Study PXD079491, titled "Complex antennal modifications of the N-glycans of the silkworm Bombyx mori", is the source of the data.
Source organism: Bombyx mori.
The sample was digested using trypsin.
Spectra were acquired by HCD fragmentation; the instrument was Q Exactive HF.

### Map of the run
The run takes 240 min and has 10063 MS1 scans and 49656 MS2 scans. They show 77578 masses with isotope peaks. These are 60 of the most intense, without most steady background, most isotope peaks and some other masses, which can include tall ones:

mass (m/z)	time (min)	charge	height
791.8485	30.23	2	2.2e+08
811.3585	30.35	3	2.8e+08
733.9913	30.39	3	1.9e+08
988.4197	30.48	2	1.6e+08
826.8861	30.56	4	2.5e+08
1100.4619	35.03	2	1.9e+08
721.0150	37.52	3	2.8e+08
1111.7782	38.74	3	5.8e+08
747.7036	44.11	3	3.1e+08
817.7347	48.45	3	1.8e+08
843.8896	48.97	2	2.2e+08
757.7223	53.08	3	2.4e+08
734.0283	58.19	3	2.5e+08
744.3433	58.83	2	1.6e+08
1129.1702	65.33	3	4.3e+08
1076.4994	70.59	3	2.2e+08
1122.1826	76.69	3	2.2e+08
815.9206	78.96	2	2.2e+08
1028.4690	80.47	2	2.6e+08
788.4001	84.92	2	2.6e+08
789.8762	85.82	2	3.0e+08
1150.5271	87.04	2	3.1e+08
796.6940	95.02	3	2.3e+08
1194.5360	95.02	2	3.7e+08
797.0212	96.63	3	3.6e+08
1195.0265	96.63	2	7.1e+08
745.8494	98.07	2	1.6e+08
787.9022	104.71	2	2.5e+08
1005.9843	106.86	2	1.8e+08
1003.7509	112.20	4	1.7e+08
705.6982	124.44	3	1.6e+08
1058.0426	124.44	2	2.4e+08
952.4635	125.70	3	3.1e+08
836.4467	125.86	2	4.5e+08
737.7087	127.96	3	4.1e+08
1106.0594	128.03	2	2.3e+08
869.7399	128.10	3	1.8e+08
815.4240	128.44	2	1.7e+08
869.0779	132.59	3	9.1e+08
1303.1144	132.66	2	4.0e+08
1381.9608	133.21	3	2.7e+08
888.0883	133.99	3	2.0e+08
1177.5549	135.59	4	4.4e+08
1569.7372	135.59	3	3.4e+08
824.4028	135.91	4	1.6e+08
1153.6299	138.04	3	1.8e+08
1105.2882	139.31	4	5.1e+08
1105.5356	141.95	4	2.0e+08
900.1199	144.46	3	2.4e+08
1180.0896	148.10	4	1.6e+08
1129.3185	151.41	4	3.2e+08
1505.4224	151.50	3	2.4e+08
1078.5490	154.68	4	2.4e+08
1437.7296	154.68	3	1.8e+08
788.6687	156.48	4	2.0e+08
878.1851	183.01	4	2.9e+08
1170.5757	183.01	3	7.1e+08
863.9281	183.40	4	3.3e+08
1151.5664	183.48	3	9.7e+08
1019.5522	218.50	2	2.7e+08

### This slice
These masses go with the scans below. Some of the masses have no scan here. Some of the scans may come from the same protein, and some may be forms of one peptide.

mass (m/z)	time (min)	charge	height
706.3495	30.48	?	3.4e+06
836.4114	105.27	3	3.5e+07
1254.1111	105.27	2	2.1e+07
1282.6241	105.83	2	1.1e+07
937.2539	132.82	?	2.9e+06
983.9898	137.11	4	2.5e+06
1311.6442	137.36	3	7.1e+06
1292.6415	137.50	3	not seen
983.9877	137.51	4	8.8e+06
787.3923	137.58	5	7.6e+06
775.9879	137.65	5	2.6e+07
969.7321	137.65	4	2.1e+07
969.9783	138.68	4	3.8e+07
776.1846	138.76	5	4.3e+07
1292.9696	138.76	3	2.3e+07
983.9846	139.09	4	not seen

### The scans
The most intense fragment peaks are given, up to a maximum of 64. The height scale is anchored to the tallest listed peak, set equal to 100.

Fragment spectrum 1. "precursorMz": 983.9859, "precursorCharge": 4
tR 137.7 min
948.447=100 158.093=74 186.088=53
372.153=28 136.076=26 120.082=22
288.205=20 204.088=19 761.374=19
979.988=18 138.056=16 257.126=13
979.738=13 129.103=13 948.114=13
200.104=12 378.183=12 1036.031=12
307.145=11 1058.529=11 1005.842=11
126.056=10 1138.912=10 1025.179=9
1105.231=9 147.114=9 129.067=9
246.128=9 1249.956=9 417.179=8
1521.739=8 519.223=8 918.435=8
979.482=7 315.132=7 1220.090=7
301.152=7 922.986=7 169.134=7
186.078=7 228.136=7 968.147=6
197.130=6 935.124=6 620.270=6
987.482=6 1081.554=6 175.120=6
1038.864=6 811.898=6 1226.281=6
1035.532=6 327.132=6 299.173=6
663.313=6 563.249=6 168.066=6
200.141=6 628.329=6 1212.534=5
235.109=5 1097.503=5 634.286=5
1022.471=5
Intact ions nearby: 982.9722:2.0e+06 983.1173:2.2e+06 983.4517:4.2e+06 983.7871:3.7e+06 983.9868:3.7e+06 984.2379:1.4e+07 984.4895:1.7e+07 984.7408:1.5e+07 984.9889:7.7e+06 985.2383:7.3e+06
Ranked matches:
#1 (cam)-GAADFTAQVIVLNHPGQISNGYTPVLDC(cam)HTAHIAC(cam)K, probability 0.75
Protein: Elongation factor 1-alpha (P29520), if the peptide is right
Ions assigned:
147.11: y_1
307.15: y_2
378.18: y_3
628.33: y_5
1097.50: y_9
1212.53: y_10
663.31: y_11++
1521.74: y_13
761.37: y_13++
811.90: y_14++
1022.47: y_18++
1220.09: y_22++
935.12: y_25+++
968.15: y_26+++
1005.84: y_27+++
1038.86: y_28+++
1081.55: y_29+++
1105.23: y_30+++
1138.91: y_31+++
1226.28: y_33+++
1249.96: y_34+++
186.09: b_2
257.13: b_3
372.15: b_4
519.22: b_5
620.27: b_6
918.44: b_9
129.10: y_1-H2O
158.09: a_2
979.48: prec-H2O++++
979.74: prec-NH3++++
169.13: int(PV-CO)
197.13: int(PV)
200.10: int(AQ)
200.14: int(QV-CO)
228.14: int(QV)
299.17: int(AQV)
301.15: int(TAQ)
120.08: F immonium
136.08: Y immonium
979.99: prec-NH3++++ isotope

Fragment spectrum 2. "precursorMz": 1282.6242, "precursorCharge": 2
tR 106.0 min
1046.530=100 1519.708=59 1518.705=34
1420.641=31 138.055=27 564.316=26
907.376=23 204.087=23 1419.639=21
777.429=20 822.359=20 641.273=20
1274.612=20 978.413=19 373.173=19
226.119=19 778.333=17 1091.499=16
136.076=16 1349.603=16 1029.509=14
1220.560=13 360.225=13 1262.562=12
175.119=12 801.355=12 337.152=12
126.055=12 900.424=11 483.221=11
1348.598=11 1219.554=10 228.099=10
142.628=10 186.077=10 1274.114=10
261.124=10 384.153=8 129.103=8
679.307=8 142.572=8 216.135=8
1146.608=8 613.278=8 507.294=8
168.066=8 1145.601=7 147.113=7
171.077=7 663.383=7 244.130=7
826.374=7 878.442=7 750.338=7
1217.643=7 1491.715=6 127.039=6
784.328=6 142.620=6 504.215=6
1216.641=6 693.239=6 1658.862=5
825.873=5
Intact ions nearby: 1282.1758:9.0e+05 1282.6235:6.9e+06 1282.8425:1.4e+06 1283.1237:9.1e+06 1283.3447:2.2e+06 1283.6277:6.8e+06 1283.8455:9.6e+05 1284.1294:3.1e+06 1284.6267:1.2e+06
Ranked matches:
#1 (cam)-SVEMHHEALQEAVPGDNVGFNVK, probability 0.75
Protein: Elongation factor 1-alpha (P29520), if the peptide is right
Ions assigned:
147.11: y_1
360.23: y_3
507.29: y_4
564.32: y_5
663.38: y_6
777.43: y_7
1046.53: y_10
1145.60: y_11
1216.64: y_12
244.13: b_2
373.17: b_3
504.22: b_4
641.27: b_5
778.33: b_6
907.38: b_7
978.41: b_8
1091.50: b_9
1219.55: b_10
1348.60: b_11
1419.64: b_12
1518.71: b_13
129.10: y_1-H2O
1029.51: y_10-NH3
226.12: b_2-H2O
216.14: a_2
613.28: a_5
750.34: a_6
1274.11: prec-NH3++
384.15: int(PGDN)
483.22: int(PGDNV)
1146.61: y_11 isotope
1217.64: y_12 isotope
1220.56: b_10 isotope
1274.61: prec-NH3++ isotope
1349.60: b_11 isotope
1420.64: b_12 isotope
1519.71: b_13 isotope

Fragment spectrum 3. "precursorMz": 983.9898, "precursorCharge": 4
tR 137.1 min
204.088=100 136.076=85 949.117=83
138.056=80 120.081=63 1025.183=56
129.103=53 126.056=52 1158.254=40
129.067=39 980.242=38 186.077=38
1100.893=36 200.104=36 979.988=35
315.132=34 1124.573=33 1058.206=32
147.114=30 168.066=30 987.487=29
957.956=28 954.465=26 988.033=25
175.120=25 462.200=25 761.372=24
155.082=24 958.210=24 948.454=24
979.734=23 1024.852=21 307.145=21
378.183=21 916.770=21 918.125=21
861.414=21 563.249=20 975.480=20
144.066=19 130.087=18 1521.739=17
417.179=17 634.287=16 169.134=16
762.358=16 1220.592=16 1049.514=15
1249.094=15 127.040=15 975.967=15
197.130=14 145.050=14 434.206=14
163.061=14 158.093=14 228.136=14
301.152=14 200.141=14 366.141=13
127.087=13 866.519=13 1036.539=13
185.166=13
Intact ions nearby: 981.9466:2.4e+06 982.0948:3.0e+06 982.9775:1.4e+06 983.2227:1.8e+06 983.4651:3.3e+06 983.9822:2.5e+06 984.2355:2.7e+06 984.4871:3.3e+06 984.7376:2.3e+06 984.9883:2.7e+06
Ranked matches:
#1 GAADFTAQVIVLNH(cam)PGQISNGYTPVLDC(cam)HTAHIAC(cam)K, probability 0.30
Protein: Elongation factor 1-alpha (P29520), if the peptide is right
Ions assigned:
147.11: y_1
307.15: y_2
378.18: y_3
1521.74: y_13
761.37: y_13++
1024.85: y_27+++
129.07: b_2
200.10: b_3
315.13: b_4
462.20: b_5
563.25: b_6
634.29: b_7
861.41: b_9
129.10: y_1-H2O
130.09: y_1-NH3
434.21: a_5
979.73: prec-NH3++++
301.15: int(TAQ)
120.08: F immonium
136.08: Y immonium
979.99: prec-NH3++++ isotope
980.24: prec-NH3++++ 2nd isotope
1025.18: y_27+++ isotope

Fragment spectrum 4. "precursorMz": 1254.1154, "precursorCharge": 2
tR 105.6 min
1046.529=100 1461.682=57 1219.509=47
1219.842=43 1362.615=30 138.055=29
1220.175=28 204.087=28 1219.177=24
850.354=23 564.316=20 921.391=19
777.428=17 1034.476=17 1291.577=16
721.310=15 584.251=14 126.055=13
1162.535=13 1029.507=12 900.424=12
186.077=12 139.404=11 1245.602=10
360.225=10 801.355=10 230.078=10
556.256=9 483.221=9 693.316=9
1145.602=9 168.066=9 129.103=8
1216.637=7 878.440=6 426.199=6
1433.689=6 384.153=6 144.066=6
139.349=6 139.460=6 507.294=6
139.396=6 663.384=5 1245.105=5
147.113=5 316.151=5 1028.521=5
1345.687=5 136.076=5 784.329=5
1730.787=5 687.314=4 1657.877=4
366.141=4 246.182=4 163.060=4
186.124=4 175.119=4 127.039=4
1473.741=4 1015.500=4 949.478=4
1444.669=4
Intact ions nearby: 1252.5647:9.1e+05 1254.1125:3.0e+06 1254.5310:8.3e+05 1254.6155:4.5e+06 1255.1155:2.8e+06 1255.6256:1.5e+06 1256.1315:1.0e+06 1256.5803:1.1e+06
Ranked matches:
#1 SVEMHHEALQEAVPGDNVGFNVK, probability 0.99
Protein: Elongation factor 1-alpha (P29520)
Ions assigned:
147.11: y_1
246.18: y_2
360.23: y_3
507.29: y_4
564.32: y_5
663.38: y_6
777.43: y_7
949.48: y_9
1046.53: y_10
1145.60: y_11
1216.64: y_12
1345.69: y_13
1473.74: y_14
316.15: b_3
584.25: b_5
721.31: b_6
850.35: b_7
921.39: b_8
1034.48: b_9
1162.54: b_10
1291.58: b_11
1362.62: b_12
1461.68: b_13
1730.79: b_16
129.10: y_1-H2O
1028.52: y_10-H2O
1029.51: y_10-NH3
1444.67: b_13-NH3
556.26: a_5
693.32: a_6
1433.69: a_13
1245.11: prec-H2O++
1245.60: prec-NH3++
230.08: int(DN)
384.15: int(PGDN)
483.22: int(PGDNV)

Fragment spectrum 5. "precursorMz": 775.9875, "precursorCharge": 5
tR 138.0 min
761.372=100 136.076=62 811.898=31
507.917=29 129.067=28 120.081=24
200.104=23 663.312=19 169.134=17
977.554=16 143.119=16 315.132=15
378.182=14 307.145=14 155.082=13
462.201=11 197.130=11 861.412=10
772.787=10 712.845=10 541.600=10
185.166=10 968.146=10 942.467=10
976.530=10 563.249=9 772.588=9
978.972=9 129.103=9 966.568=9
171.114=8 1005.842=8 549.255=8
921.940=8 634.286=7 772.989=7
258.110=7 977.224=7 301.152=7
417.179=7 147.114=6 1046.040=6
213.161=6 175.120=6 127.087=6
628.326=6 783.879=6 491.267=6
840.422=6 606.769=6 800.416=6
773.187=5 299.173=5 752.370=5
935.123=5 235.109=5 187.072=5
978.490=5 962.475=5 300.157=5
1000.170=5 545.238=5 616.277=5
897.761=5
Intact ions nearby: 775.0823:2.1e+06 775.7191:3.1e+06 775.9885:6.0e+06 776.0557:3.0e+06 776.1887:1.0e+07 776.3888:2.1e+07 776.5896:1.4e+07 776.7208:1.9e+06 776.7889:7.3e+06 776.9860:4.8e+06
Ranked matches:
#1 GAADFTAQVIVLNHPGQISNGYTPVLDC(cam)HTAHIAC(cam)K, probability 0.99
Protein: Elongation factor 1-alpha (P29520)
Ions assigned:
147.11: y_1
307.15: y_2
378.18: y_3
491.27: y_4
628.33: y_5
800.42: y_7
549.26: y_9++
606.77: y_10++
663.31: y_11++
712.85: y_12++
761.37: y_13++
507.92: y_13+++
811.90: y_14++
541.60: y_14+++
921.94: y_16++
935.12: y_25+++
968.15: y_26+++
1005.84: y_27+++
129.07: b_2
200.10: b_3
315.13: b_4
462.20: b_5
563.25: b_6
634.29: b_7
861.41: b_9
1046.04: b_21++
129.10: y_1-H2O
752.37: y_13-H2O++
545.24: b_6-H2O
616.28: b_7-H2O
772.59: prec-NH3^5
127.09: int(PG-CO)
155.08: int(PG)
169.13: int(PV-CO)
185.17: int(VI-CO)
187.07: int(AD)
197.13: int(PV)
213.16: int(VI)
258.11: int(AAD)
299.17: int(AQV)
301.15: int(TAQ)
120.08: F immonium
136.08: Y immonium
772.79: prec-NH3^5 isotope
772.99: prec-NH3^5 2nd isotope
773.19: prec-NH3^5 3rd isotope

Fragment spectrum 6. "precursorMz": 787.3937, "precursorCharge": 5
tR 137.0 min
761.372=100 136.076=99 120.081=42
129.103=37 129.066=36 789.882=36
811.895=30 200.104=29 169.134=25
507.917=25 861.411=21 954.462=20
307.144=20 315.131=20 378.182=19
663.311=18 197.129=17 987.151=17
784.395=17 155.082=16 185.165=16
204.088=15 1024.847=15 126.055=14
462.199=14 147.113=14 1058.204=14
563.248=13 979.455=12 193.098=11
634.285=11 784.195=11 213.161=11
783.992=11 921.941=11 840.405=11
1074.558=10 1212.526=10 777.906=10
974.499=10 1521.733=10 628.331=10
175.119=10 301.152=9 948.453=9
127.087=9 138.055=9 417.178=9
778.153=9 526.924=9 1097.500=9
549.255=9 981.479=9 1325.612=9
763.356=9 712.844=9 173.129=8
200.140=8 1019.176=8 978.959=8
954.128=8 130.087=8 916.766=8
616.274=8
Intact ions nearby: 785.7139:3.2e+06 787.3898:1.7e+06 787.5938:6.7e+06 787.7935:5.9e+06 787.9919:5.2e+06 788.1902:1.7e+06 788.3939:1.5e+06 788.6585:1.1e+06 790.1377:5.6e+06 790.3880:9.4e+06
Compared with scan 5, the neutral mass is about 57.03 Da heavier. The peaks in common include that scan's y_5, y_9++, y_11++, y_12++, y_13++, y_13+++, y_14++ and y_16++. Shifted by that mass, divided by the ion's charge: scan 5's b_21++ to 1074.56, y_25+++ to 954.13, y_26+++ to 987.15, y_27+++ to 1024.85.
Ranked matches:
#1 GAADFTAQVIVLNH(cam)PGQISNGYTPVLDC(cam)HTAHIAC(cam)K, probability 0.65
Protein: Elongation factor 1-alpha (P29520), if the peptide is right
Ions assigned:
147.11: y_1
307.14: y_2
378.18: y_3
628.33: y_5
1097.50: y_9
549.26: y_9++
1212.53: y_10
1325.61: y_11
663.31: y_11++
712.84: y_12++
1521.73: y_13
761.37: y_13++
507.92: y_13+++
811.90: y_14++
921.94: y_16++
978.96: y_17++
954.13: y_25+++
987.15: y_26+++
1024.85: y_27+++
129.07: b_2
200.10: b_3
315.13: b_4
462.20: b_5
563.25: b_6
634.29: b_7
861.41: b_9
974.50: b_10
1074.56: b_21++
129.10: y_1-H2O
130.09: y_1-NH3
616.27: b_7-H2O
783.99: prec-NH3^5
127.09: int(PG-CO)
155.08: int(PG)
169.13: int(PV-CO)
185.17: int(VI-CO)
197.13: int(PV)
213.16: int(VI)
301.15: int(TAQ)
120.08: F immonium
136.08: Y immonium
784.20: prec-NH3^5 isotope
784.40: prec-NH3^5 2nd isotope
954.46: y_25+++ isotope
979.46: y_17++ isotope

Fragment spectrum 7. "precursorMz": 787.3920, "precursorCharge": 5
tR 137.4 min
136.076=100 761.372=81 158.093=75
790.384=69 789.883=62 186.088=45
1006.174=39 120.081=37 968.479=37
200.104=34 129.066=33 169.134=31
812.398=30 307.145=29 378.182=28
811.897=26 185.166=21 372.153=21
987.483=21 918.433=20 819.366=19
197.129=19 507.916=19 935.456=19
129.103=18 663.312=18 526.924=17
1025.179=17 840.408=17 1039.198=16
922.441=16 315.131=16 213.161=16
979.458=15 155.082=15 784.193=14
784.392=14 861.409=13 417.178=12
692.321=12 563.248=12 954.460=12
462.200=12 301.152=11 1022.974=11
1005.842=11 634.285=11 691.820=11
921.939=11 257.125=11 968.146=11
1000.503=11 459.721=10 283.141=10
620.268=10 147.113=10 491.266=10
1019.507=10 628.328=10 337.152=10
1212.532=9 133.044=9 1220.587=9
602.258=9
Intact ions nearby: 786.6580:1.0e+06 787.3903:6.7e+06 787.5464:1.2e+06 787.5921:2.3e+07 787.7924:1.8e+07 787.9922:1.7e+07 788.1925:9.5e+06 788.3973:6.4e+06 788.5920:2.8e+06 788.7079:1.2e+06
Ranked matches: unknown

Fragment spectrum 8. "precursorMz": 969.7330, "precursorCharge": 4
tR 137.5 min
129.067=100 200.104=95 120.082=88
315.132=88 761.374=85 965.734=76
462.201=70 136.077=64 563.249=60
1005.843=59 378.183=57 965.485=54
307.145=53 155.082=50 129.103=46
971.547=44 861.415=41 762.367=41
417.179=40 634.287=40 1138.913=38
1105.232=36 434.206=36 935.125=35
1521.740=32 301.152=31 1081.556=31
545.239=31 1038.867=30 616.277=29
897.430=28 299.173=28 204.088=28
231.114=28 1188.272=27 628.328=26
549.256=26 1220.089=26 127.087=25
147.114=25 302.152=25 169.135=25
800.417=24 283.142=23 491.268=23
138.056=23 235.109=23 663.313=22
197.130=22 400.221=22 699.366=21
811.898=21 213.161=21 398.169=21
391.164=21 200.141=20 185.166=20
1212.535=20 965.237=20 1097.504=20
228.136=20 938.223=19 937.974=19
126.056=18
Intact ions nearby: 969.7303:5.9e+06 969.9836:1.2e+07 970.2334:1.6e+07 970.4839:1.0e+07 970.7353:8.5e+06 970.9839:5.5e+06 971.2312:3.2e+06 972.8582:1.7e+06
The same neutral mass as scan 5, in a different charge state. Recurring here: scan 5's y_5, y_7, y_9++, y_11++, y_13++, y_14++, y_25+++ and y_27+++.
Ranked matches:
#1 GAADFTAQVIVLNHPGQISNGYTPVLDC(cam)HTAHIAC(cam)K, probability 0.99
Protein: Elongation factor 1-alpha (P29520)
Ions assigned:
147.11: y_1
307.15: y_2
378.18: y_3
491.27: y_4
628.33: y_5
699.37: y_6
800.42: y_7
1097.50: y_9
549.26: y_9++
1212.54: y_10
663.31: y_11++
1521.74: y_13
761.37: y_13++
811.90: y_14++
762.37: y_20+++
1220.09: y_22++
897.43: y_24+++
935.13: y_25+++
1005.84: y_27+++
1038.87: y_28+++
1081.56: y_29+++
1105.23: y_30+++
1138.91: y_31+++
129.07: b_2
200.10: b_3
315.13: b_4
462.20: b_5
563.25: b_6
634.29: b_7
861.42: b_9
129.10: y_1-H2O
545.24: b_6-H2O
616.28: b_7-H2O
434.21: a_5
965.24: prec-H2O++++
965.49: prec-NH3++++
127.09: int(PG-CO)
155.08: int(PG)
169.14: int(PV-CO)
185.17: int(VI-CO)
197.13: int(PV)
200.14: int(QV-CO)
213.16: int(VI)
228.14: int(QV)
283.14: int(PGQ)
299.17: int(AQV)
301.15: int(TAQ)
400.22: int(TAQV)
120.08: F immonium
136.08: Y immonium
965.73: prec-NH3++++ isotope

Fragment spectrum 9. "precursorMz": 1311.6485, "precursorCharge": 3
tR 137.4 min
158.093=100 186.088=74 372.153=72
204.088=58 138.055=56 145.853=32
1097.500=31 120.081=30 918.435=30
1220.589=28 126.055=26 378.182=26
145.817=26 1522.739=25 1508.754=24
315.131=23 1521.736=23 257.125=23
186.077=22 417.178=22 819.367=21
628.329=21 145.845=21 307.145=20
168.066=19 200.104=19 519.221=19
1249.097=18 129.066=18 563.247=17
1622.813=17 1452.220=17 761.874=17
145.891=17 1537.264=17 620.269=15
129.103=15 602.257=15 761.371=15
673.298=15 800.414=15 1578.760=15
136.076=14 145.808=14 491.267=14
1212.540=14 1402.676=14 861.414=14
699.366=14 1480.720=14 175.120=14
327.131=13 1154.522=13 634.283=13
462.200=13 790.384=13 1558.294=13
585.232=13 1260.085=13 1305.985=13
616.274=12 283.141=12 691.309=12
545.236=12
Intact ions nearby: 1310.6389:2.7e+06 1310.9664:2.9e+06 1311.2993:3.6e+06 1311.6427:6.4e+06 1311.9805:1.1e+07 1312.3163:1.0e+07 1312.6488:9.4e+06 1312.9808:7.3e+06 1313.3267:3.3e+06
Ranked matches:
#1 (cam)-GAADFTAQVIVLNHPGQISNGYTPVLDC(cam)HTAHIAC(cam)K, probability 0.40
Protein: Elongation factor 1-alpha (P29520), if the peptide is right
Ions assigned:
307.15: y_2
378.18: y_3
491.27: y_4
628.33: y_5
699.37: y_6
800.41: y_7
1097.50: y_9
1212.54: y_10
1521.74: y_13
761.37: y_13++
186.09: b_2
257.13: b_3
372.15: b_4
519.22: b_5
620.27: b_6
691.31: b_7
819.37: b_8
918.44: b_9
129.10: y_1-H2O
602.26: b_6-H2O
673.30: b_7-H2O
158.09: a_2
1305.99: prec-NH3+++
200.10: int(AQ)
283.14: int(PGQ)
120.08: F immonium
136.08: Y immonium
761.87: y_13++ isotope
1522.74: y_13 isotope

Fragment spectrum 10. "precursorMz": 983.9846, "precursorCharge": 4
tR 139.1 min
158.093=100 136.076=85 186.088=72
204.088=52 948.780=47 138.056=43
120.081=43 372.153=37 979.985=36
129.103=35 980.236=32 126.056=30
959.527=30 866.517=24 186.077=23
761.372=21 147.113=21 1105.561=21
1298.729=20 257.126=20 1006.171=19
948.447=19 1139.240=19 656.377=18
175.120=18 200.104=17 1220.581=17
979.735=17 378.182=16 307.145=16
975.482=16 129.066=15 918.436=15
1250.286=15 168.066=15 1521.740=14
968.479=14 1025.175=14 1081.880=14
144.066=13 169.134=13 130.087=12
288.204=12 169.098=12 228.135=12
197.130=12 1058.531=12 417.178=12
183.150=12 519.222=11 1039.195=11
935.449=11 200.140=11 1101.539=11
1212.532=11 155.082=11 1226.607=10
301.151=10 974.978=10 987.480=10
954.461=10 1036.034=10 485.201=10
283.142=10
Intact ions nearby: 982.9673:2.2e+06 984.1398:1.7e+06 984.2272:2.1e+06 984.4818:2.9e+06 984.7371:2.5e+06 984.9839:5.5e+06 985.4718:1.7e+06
Ranked matches:
#1 (cam)-GAADFTAQVIVLNHPGQISNGYTPVLDC(cam)HTAHIAC(cam)K, probability 0.40
Protein: Elongation factor 1-alpha (P29520), if the peptide is right
Ions assigned:
147.11: y_1
307.15: y_2
378.18: y_3
1212.53: y_10
1521.74: y_13
761.37: y_13++
186.09: b_2
257.13: b_3
372.15: b_4
519.22: b_5
918.44: b_9
129.10: y_1-H2O
130.09: y_1-NH3
158.09: a_2
979.74: prec-NH3++++
283.14: int(PGQ)
301.15: int(TAQ)
120.08: F immonium
136.08: Y immonium
979.99: prec-NH3++++ isotope
980.24: prec-NH3++++ 2nd isotope

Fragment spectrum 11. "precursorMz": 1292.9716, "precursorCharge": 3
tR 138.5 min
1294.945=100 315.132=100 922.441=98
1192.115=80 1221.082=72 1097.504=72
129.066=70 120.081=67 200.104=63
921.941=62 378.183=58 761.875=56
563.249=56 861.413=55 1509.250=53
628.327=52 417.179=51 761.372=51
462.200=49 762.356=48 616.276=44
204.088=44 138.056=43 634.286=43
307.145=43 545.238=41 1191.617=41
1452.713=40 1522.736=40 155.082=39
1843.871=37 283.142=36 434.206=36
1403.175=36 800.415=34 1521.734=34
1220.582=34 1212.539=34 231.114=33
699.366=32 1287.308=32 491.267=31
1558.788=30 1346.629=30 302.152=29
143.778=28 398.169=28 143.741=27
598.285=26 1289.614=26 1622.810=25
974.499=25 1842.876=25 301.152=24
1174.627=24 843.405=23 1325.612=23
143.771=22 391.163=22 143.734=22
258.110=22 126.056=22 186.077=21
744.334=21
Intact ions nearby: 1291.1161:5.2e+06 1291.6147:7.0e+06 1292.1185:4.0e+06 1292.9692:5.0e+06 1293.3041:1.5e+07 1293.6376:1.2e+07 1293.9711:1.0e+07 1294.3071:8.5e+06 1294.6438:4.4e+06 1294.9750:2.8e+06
Compared with scan 8, the neutral mass is about 0.99 Da heavier. The peaks in common include scan 8's y_4, y_5, y_6, y_7, y_9, y_10, y_13 and y_13++. Shifted by that mass, divided by the ion's charge: that scan's y_22++ to 1220.58.
Ranked matches:
#1 GAADFTAQVIVLNHPGQISN(deam)GYTPVLDC(cam)HTAHIAC(cam)K, probability 0.95
Protein: Elongation factor 1-alpha (P29520)
Ions assigned:
307.15: y_2
378.18: y_3
491.27: y_4
628.33: y_5
699.37: y_6
800.42: y_7
1097.50: y_9
1212.54: y_10
1325.61: y_11
1521.73: y_13
761.37: y_13++
1842.88: y_16
921.94: y_16++
1220.58: y_22++
129.07: b_2
200.10: b_3
315.13: b_4
462.20: b_5
563.25: b_6
634.29: b_7
861.41: b_9
974.50: b_10
545.24: b_6-H2O
616.28: b_7-H2O
744.33: b_8-H2O
843.41: b_9-H2O
434.21: a_5
155.08: int(PG)
258.11: int(AAD)
283.14: int(PGQ)
301.15: int(TAQ)
598.29: int(PGQISN(deam))
120.08: F immonium
761.88: y_13++ isotope
922.44: y_16++ isotope
1221.08: y_22++ isotope
1522.74: y_13 isotope
1843.87: y_16 isotope

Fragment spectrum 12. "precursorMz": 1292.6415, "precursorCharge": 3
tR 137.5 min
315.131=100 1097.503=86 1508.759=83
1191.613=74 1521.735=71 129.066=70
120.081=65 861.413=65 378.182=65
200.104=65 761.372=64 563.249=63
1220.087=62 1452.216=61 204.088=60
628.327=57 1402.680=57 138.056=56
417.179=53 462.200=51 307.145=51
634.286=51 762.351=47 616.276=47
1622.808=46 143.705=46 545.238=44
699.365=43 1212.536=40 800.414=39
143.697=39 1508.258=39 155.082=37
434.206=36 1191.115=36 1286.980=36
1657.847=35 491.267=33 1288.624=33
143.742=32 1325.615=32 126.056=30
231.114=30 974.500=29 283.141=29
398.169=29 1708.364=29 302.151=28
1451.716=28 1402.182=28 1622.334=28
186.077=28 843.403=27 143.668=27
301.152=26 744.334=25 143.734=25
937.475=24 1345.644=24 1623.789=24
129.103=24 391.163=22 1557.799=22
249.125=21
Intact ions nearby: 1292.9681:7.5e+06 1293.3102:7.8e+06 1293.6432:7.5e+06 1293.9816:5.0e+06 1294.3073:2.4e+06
Same neutral mass as scan 8, in a different charge state and at about the same time. Shared peaks include that scan's y_5, y_6, y_7, y_9, y_10, y_13, y_13++ and y_22++.
Ranked matches:
#1 GAADFTAQVIVLNHPGQISNGYTPVLDC(cam)HTAHIAC(cam)K, probability 0.99
Protein: Elongation factor 1-alpha (P29520)
Ions assigned:
307.15: y_2
378.18: y_3
491.27: y_4
628.33: y_5
699.37: y_6
800.41: y_7
937.48: y_8
1097.50: y_9
1212.54: y_10
1325.62: y_11
1521.74: y_13
761.37: y_13++
1220.09: y_22++
1288.62: y_23++
1345.64: y_24++
1402.18: y_25++
1451.72: y_26++
1508.26: y_27++
1557.80: y_28++
129.07: b_2
200.10: b_3
315.13: b_4
462.20: b_5
563.25: b_6
634.29: b_7
762.35: b_8
861.41: b_9
974.50: b_10
129.10: y_1-H2O
545.24: b_6-H2O
616.28: b_7-H2O
744.33: b_8-H2O
843.40: b_9-H2O
434.21: a_5
1286.98: prec-NH3+++
155.08: int(PG)
231.11: int(FT-H2O)
249.13: int(FT)
283.14: int(PGQ)
301.15: int(TAQ)
120.08: F immonium
1402.68: y_25++ isotope
1452.22: y_26++ isotope
1508.76: y_27++ isotope

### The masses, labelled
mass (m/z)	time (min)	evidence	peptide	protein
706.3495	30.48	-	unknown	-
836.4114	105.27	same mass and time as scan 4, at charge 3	SVEMHHEALQEAVPGDNVGFNVK	Elongation factor 1-alpha (P29520)
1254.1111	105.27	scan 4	SVEMHHEALQEAVPGDNVGFNVK	Elongation factor 1-alpha (P29520)
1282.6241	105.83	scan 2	(cam)-SVEMHHEALQEAVPGDNVGFNVK (uncertain)	Elongation factor 1-alpha (P29520), if the peptide is right
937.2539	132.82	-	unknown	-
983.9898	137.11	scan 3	GAADFTAQVIVLNH(cam)PGQISNGYTPVLDC(cam)HTAHIAC(cam)K (only a guess)	Elongation factor 1-alpha (P29520), if the peptide is right
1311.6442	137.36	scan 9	(cam)-GAADFTAQVIVLNHPGQISNGYTPVLDC(cam)HTAHIAC(cam)K (only a guess)	Elongation factor 1-alpha (P29520), if the peptide is right
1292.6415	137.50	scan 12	GAADFTAQVIVLNHPGQISNGYTPVLDC(cam)HTAHIAC(cam)K	Elongation factor 1-alpha (P29520)
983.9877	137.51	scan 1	(cam)-GAADFTAQVIVLNHPGQISNGYTPVLDC(cam)HTAHIAC(cam)K (uncertain)	Elongation factor 1-alpha (P29520), if the peptide is right
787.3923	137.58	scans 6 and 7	GAADFTAQVIVLNH(cam)PGQISNGYTPVLDC(cam)HTAHIAC(cam)K (uncertain)	Elongation factor 1-alpha (P29520), if the peptide is right
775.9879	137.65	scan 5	GAADFTAQVIVLNHPGQISNGYTPVLDC(cam)HTAHIAC(cam)K	Elongation factor 1-alpha (P29520)
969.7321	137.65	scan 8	GAADFTAQVIVLNHPGQISNGYTPVLDC(cam)HTAHIAC(cam)K	Elongation factor 1-alpha (P29520)
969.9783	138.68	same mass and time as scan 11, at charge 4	GAADFTAQVIVLNHPGQISN(deam)GYTPVLDC(cam)HTAHIAC(cam)K	Elongation factor 1-alpha (P29520)
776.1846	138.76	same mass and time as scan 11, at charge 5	GAADFTAQVIVLNHPGQISN(deam)GYTPVLDC(cam)HTAHIAC(cam)K	Elongation factor 1-alpha (P29520)
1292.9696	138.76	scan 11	GAADFTAQVIVLNHPGQISN(deam)GYTPVLDC(cam)HTAHIAC(cam)K	Elongation factor 1-alpha (P29520)
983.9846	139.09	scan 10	(cam)-GAADFTAQVIVLNHPGQISNGYTPVLDC(cam)HTAHIAC(cam)K (only a guess)	Elongation factor 1-alpha (P29520), if the peptide is right

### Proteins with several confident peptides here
- Scans 4, 5, 8, 11 and 12: 2 peptides of Elongation factor 1-alpha (P29520). These scans cover residues 291-313 and 336-371 of its 463 residues. Scans 1, 2, 3, 6, 9 and 10 may belong here too.